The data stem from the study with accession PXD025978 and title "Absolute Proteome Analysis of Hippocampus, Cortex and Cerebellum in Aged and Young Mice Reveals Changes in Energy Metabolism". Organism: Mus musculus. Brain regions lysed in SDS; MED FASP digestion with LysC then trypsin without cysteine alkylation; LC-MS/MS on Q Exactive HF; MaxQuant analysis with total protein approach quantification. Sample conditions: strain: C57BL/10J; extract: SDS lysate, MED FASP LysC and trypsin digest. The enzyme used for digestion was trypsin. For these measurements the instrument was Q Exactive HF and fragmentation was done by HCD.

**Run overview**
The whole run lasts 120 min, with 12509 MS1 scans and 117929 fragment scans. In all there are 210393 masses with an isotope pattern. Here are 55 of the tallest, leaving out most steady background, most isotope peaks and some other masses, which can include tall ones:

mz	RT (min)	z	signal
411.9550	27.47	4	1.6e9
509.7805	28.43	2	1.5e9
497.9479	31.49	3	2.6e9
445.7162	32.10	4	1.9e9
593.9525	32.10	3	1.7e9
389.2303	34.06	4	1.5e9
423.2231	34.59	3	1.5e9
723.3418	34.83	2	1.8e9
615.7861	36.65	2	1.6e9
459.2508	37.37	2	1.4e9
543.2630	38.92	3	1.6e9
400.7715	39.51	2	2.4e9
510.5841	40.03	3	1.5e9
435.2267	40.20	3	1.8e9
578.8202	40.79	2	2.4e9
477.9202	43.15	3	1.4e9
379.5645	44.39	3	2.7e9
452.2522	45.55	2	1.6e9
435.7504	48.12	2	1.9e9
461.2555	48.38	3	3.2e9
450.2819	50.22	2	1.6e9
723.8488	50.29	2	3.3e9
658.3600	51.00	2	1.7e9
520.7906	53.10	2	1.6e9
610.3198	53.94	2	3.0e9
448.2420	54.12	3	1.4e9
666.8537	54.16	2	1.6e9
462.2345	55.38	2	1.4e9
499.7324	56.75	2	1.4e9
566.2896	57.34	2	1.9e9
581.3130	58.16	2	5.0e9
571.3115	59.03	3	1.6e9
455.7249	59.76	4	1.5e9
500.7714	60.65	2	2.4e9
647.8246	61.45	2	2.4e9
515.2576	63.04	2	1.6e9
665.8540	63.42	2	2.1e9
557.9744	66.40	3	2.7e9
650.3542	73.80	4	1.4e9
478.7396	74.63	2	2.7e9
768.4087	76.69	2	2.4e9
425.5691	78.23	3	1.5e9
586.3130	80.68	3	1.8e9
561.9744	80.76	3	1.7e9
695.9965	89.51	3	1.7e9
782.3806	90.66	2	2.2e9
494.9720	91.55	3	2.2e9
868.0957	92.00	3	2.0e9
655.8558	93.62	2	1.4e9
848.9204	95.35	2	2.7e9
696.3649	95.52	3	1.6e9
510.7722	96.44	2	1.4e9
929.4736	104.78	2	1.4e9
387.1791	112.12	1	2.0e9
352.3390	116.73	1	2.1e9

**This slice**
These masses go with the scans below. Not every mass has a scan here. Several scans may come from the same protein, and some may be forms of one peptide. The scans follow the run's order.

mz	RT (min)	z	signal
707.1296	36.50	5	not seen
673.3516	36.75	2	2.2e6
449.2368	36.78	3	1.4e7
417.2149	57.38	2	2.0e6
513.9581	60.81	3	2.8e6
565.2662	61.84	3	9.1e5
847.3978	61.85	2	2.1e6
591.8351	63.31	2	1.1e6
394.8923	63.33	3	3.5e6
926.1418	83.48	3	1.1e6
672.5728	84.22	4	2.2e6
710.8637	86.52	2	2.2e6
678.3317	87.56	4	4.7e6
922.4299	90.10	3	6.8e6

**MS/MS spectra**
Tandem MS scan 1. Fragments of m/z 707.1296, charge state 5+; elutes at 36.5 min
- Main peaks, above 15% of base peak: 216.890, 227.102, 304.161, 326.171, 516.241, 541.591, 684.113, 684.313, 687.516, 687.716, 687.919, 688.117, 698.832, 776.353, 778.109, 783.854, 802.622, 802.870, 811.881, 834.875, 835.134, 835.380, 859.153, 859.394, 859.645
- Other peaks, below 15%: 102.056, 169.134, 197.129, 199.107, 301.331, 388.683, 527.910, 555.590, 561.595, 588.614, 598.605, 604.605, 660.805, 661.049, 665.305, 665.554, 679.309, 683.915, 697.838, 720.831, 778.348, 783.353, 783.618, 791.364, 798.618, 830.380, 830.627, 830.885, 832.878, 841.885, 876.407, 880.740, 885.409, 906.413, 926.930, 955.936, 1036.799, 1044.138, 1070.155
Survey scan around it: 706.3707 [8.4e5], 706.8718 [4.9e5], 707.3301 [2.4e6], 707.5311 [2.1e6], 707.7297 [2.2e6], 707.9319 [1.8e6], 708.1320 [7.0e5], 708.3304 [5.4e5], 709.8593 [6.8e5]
Explained peaks: no ion series assigned
Match: no reliable match

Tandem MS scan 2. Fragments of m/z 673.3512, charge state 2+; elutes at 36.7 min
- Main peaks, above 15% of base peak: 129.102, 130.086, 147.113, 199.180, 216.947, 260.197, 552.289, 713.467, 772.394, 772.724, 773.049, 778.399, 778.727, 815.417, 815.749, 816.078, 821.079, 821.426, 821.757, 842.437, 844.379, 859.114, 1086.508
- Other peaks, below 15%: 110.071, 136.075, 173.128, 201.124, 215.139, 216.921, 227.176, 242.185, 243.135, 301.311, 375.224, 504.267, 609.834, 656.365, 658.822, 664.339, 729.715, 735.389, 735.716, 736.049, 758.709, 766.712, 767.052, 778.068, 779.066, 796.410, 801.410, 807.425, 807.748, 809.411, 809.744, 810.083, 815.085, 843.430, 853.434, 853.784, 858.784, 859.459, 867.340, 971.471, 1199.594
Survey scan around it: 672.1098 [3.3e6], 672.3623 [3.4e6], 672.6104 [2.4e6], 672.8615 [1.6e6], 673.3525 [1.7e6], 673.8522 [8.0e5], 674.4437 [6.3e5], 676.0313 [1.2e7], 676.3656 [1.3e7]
Explained peaks:
mz,ion
129.102,y1-H2O
130.086,y1-NH3
147.113,y1
215.139,a2
242.185,y2-H2O
243.135,b2
260.197,y2
375.224,y3
504.267,y4
552.289,y10++
842.437,b8
971.471,b9
1086.508,b10
1199.594,b11
Match: IEARVSADEDLK
ID confidence: 99%
From: Sorting nexin-6 (Snx6, Q6P8X1)

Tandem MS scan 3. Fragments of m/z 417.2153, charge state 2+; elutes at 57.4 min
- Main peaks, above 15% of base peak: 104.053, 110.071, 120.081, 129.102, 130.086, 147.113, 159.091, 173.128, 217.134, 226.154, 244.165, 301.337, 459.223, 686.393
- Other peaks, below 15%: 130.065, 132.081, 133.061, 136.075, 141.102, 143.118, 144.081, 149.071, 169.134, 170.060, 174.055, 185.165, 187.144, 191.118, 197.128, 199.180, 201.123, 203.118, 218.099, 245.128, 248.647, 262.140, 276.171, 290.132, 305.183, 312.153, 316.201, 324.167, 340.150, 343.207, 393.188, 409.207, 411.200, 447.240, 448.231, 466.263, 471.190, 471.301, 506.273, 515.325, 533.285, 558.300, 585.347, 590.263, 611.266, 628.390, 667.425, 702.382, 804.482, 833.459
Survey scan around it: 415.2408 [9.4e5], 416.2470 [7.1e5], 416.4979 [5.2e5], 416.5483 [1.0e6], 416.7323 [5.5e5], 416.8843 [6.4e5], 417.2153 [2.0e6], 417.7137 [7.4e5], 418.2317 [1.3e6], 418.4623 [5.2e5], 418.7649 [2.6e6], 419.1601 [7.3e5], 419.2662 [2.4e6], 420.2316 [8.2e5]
Explained peaks: no ion series assigned
Match: no confident match

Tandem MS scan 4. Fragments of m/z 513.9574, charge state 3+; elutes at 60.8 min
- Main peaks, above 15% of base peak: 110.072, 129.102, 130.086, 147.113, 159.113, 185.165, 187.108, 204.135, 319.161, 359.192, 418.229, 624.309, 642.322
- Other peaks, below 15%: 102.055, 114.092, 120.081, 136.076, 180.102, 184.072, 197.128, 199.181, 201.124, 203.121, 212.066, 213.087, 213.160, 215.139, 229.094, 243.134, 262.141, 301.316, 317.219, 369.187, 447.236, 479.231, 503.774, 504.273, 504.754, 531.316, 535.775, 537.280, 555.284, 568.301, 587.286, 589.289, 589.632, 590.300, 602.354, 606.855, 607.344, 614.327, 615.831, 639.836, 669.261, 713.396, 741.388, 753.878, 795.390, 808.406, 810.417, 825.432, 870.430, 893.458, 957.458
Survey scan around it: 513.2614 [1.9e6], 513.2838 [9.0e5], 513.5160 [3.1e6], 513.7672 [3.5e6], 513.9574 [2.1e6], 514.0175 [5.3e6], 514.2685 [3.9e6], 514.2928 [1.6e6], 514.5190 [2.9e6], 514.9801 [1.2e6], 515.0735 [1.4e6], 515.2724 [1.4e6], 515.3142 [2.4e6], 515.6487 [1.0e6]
Explained peaks:
mz,ion
129.102,y1-H2O
130.086,y1-NH3
147.113,y1
187.108,y2-NH3
204.135,y2
212.066,b2-NH3
229.094,b2
262.141,b5-H2O++
319.161,y3
418.229,y4
531.316,y5
602.354,y6
606.855,y12++
808.406,b8-NH3
825.432,b8
Match: NNVGRGINIALVN[Deamidated]GK
ID confidence: 99%
From: Protein FAM3C (Fam3c, Q91VU0)

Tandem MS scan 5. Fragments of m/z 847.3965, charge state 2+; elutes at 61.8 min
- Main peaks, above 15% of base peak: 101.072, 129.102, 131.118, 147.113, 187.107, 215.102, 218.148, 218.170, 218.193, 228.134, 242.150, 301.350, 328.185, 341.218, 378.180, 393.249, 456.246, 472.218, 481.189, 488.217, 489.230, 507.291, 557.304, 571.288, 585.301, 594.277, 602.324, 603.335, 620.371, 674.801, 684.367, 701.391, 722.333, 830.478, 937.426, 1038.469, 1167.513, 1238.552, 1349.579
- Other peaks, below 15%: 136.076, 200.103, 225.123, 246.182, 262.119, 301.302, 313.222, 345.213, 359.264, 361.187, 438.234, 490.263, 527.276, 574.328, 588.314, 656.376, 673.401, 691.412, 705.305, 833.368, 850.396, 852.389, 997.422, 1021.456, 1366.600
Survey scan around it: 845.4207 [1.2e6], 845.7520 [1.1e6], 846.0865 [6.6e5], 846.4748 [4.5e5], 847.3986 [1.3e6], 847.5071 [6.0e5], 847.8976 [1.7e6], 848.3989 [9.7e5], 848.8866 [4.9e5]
Explained peaks:
mz,ion
101.072,imm Q
129.102,y1-H2O
147.113,y1
187.107,a2
200.103,internal-QA
215.102,b2
242.150,internal-LQ
328.185,b3
341.218,internal-VLQ
378.180,y3
438.234,b4-H2O
456.246,b4
481.189,y4
527.276,b5
594.277,y5
674.801,y12-H2O++
705.305,y6-NH3
722.333,y6
833.368,y7-NH3
850.396,y7
937.426,y8
1021.456,y9-NH3
1038.469,y9
1167.513,y10
1238.552,y11
1349.579,y12-NH3
1366.600,y12
Match: DVLQAETSQQLCCQK
ID confidence: 99%
From: Sorting nexin-6 (Snx6, Q6P8X1)

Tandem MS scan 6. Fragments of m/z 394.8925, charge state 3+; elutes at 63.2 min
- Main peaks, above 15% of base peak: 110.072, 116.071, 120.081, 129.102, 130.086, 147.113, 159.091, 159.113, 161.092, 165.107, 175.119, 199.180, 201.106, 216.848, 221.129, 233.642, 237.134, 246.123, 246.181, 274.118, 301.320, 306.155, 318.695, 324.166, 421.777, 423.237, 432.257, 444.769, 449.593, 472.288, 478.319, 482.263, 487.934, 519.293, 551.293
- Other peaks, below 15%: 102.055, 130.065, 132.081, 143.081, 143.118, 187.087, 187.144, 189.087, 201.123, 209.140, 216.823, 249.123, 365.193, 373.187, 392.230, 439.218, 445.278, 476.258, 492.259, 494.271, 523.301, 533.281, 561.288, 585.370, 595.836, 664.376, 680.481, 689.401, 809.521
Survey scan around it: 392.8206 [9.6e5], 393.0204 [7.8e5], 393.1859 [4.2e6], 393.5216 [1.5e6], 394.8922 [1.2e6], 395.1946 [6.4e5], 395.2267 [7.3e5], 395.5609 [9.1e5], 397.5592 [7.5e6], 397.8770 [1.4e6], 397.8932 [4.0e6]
Explained peaks:
mz,ion
110.072,imm H
129.102,y1-H2O
130.086,y1-NH3
147.113,y1
159.091,imm W
159.113,a2
246.181,y2
306.155,b3-H2O
324.166,b3
365.193,internal-HVAG
373.187,internal-SWV
423.237,b4
432.257,y3
476.258,b5-H2O
494.271,b5
519.293,y4
523.301,a6
533.281,b6-H2O
551.293,b6
664.376,b7
689.401,y6
Match: SVHVAGLSWVK
ID confidence: 99%
From: AKT-interacting protein (Aktip, Q64362)

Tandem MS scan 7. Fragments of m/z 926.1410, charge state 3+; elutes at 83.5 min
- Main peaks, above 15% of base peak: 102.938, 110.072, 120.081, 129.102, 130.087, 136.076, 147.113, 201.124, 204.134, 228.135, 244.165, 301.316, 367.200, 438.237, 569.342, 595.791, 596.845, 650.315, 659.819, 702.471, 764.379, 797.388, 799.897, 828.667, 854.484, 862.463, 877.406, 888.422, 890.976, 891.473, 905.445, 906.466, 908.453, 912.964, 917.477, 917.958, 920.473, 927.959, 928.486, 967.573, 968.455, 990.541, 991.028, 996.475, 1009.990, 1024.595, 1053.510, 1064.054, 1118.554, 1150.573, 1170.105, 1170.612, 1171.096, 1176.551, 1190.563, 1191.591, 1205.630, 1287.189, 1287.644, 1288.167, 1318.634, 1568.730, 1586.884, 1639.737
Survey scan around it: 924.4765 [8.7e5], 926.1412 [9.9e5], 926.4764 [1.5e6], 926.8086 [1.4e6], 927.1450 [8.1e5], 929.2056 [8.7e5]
Explained peaks:
mz,ion
110.072,imm H
120.081,imm F
129.102,y1-H2O
130.087,y1-NH3
136.076,imm Y
147.113,y1
201.124,internal-LS
204.134,y2
367.200,y3
438.237,y4
569.342,b13++
595.791,y11++
650.315,y6
659.819,y13++
797.388,y7
854.484,b10
862.463,b19++
890.976,b20++
891.473,b20++ M+1
905.445,y18++
917.477,b21-H2O++
920.473,p-NH3+++
967.573,b11
990.541,b22++
996.475,y9
1024.595,b12
1053.510,y10
1064.054,b23++
1170.105,b25++
1170.612,b25++ M+1
1190.563,y11
1205.630,b26++
1318.634,y13
1568.730,y15
1586.884,b18
1639.737,y16
Match: RLGALSGAGALGLASYGAHGAQFPDAYGK
ID confidence: 99%
From: Transmembrane protein 256 (Tmem256, Q5F285)

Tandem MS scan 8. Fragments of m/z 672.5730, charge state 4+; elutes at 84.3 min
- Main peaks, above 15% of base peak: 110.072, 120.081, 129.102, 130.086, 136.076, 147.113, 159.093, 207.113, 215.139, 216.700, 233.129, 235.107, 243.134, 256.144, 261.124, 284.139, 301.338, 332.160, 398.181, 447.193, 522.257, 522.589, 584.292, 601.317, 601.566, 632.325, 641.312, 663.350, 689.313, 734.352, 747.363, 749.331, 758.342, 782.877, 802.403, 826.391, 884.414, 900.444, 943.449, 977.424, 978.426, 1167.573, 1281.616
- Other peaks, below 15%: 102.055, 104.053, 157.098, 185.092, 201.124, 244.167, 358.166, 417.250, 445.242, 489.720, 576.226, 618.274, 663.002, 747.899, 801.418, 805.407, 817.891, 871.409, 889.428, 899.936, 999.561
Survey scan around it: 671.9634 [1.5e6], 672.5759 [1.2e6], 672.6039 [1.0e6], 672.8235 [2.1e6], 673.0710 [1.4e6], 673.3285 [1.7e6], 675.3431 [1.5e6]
Explained peaks:
mz,ion
102.055,imm E
110.072,imm H
120.081,imm F
129.102,y1-H2O
130.086,y1-NH3
136.076,imm Y
147.113,y1
157.098,internal-SP-CO
159.093,imm W
185.092,internal-SP
201.124,internal-IS
207.113,internal-YA-CO
215.139,a2
233.129,internal-PY-CO
235.107,internal-YA
243.134,b2
256.144,internal-PW-CO
261.124,internal-PY
284.139,internal-PW
332.160,internal-PYA
398.181,internal-PWN
445.242,internal-PYAI
522.257,y13+++
522.589,y13+++ M+1
584.292,y10++
618.274,b5
641.312,y11++
689.313,b6
734.352,y12++
747.363,y6
782.877,y13++
802.403,b7
826.391,y14++
884.414,y7
889.428,b8
899.936,y15++
900.444,y15++ M+1
943.449,y16++
1167.573,y10
1281.616,y11
Match: IEDPYAISFSPWNPSVHDEAREK
ID confidence: 99%
From: AKT-interacting protein (Aktip, Q64362)

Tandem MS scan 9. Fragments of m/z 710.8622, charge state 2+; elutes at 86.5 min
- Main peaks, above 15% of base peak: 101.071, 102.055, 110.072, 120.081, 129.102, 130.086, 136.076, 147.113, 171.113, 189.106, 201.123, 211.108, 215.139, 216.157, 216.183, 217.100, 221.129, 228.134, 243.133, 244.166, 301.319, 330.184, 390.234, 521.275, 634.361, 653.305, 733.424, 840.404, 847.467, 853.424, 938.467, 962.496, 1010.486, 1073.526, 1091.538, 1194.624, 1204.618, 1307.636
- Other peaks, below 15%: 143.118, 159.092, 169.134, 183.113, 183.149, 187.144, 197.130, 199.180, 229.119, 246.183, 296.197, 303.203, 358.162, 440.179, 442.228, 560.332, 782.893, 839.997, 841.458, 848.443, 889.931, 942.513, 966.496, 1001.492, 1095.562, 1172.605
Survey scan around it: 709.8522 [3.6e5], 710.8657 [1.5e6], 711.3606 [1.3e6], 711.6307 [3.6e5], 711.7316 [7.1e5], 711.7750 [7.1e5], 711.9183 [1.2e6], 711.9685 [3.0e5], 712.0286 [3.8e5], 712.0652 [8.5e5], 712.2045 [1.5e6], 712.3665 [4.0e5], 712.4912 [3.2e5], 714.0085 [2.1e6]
Explained peaks:
mz,ion
102.055,imm E
129.102,y1-H2O
130.086,y1-NH3
147.113,y1
189.106,a2
215.139,internal-LE-CO
217.100,b2
243.133,internal-LE
246.183,y2
303.203,y3
330.184,b3
358.162,internal-LED
390.234,y4
442.228,internal-DNVL
521.275,y5
634.361,y6
733.424,y7
847.467,y8
962.496,y9
1073.526,y10-H2O
1091.538,y10
1204.618,y11
1307.636,y12
Match: ICLEDNVLMSGVK
ID confidence: 99%
From: Protein FAM3C (Fam3c, Q91VU0)

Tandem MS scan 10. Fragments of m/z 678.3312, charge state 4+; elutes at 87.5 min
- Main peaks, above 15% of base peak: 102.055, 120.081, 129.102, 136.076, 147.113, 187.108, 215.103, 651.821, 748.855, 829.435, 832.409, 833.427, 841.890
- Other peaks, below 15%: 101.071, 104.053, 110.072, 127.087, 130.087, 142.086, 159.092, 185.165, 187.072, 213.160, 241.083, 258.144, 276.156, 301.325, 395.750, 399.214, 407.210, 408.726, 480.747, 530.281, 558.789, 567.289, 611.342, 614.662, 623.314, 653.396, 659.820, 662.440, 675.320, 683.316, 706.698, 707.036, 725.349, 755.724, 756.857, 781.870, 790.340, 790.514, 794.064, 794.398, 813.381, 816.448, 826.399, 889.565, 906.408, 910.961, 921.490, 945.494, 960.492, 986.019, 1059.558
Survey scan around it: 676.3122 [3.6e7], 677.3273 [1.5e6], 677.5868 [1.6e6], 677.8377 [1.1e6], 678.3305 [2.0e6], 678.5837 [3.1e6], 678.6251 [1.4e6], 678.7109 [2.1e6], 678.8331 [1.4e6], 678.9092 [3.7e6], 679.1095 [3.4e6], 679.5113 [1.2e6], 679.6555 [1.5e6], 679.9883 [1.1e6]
Explained peaks:
mz,ion
102.055,imm E
110.072,imm H
120.081,imm F
129.102,y1-H2O
130.087,y1-NH3
136.076,imm Y
147.113,y1
187.108,a2
215.103,b2
408.726,y6++
614.662,y14+++
653.396,y5
706.698,y16+++
707.036,y16+++ M+1
755.724,y17+++
794.064,y18+++
794.398,y18+++ M+1
816.448,y6
832.409,y19+++
921.490,y14++
945.494,y7
986.019,y15++
1059.558,y16++
Match: DVDDFFEHERTFLLEYHNRVK selected as M+1
ID confidence: 99%
From: Sorting nexin-6 (Snx6, Q6P8X1)

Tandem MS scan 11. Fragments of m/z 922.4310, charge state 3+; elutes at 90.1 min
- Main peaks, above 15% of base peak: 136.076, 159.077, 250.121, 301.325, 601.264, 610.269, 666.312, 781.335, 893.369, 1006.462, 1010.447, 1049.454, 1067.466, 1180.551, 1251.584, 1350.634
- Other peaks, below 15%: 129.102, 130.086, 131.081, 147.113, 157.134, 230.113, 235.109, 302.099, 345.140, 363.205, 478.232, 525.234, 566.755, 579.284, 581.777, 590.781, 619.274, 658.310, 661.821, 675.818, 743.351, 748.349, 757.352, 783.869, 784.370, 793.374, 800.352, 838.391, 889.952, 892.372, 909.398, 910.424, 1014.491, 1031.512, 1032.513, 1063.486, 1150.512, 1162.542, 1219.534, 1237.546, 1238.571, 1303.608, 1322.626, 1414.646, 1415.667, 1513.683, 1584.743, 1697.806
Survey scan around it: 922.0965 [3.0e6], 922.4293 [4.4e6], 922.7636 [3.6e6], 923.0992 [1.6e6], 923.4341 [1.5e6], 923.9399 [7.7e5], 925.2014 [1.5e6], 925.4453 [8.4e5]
Explained peaks:
mz,ion
129.102,y1-H2O
130.086,y1-NH3
131.081,a2
136.076,imm Y
147.113,y1
159.077,b2
230.113,b3
235.109,internal-YA
250.121,y2
302.099,internal-ADD
345.140,b4
363.205,y3
478.232,y4
525.234,y10-H2O++
566.755,b11-H2O++
579.284,y5
581.777,y11-H2O++
590.781,y11++
610.269,b12-H2O++
619.274,b12++
666.312,y6
675.818,b13++
748.349,b14-H2O++
757.352,b14++
781.335,y7
783.869,b15-H2O++
784.370,b15-H2O++ M+1
892.372,y8-NH3
893.369,b8
909.398,y8
1006.462,b9
1010.447,y9
1049.454,y10-H2O
1063.486,b10
1067.466,y10
1150.512,b11
1162.542,y11-H2O
1180.551,y11
1219.534,b12-H2O
1237.546,b12
1251.584,y12
1303.608,y24++
1322.626,a13
1350.634,b13
1414.646,y13
1513.683,b14
1584.743,b15
1697.806,b16
Match: SAADDYNRIGSSLYALGTQDSTDICK selected as M+1
ID confidence: 99%
From: Sorting nexin-6 (Snx6, Q6P8X1)

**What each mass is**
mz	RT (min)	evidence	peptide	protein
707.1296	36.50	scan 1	unlabelled	-
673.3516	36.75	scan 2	IEARVSADEDLK	Snx6
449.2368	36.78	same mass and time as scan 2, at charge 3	IEARVSADEDLK	Snx6
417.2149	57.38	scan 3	unlabelled	-
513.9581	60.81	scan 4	NNVGRGINIALVN[Deamidated]GK	Fam3c
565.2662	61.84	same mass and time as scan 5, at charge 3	DVLQAETSQQLCCQK	Snx6
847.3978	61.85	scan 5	DVLQAETSQQLCCQK	Snx6
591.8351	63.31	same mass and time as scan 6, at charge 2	SVHVAGLSWVK	Aktip
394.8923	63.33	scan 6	SVHVAGLSWVK	Aktip
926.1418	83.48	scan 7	RLGALSGAGALGLASYGAHGAQFPDAYGK	Tmem256
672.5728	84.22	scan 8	IEDPYAISFSPWNPSVHDEAREK	Aktip
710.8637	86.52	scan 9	ICLEDNVLMSGVK	Fam3c
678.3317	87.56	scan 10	DVDDFFEHERTFLLEYHNRVK selected as M+1	Snx6
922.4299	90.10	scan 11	SAADDYNRIGSSLYALGTQDSTDICK selected as M+1	Snx6

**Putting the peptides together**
- Scans 2, 5, 10 and 11: 4 peptides of Sorting nexin-6 (Snx6, Q6P8X1). These scans cover residues 205-225, 240-265, 280-291 and 336-350 of its 406 residues.
- Scans 4 and 9: 2 peptides of Protein FAM3C (Fam3c, Q91VU0). These scans cover residues 85-112 of its 227 residues.
- Scans 6 and 8: 2 peptides of AKT-interacting protein (Aktip, Q64362). These scans cover residues 230-252 and 266-276 of its 292 residues.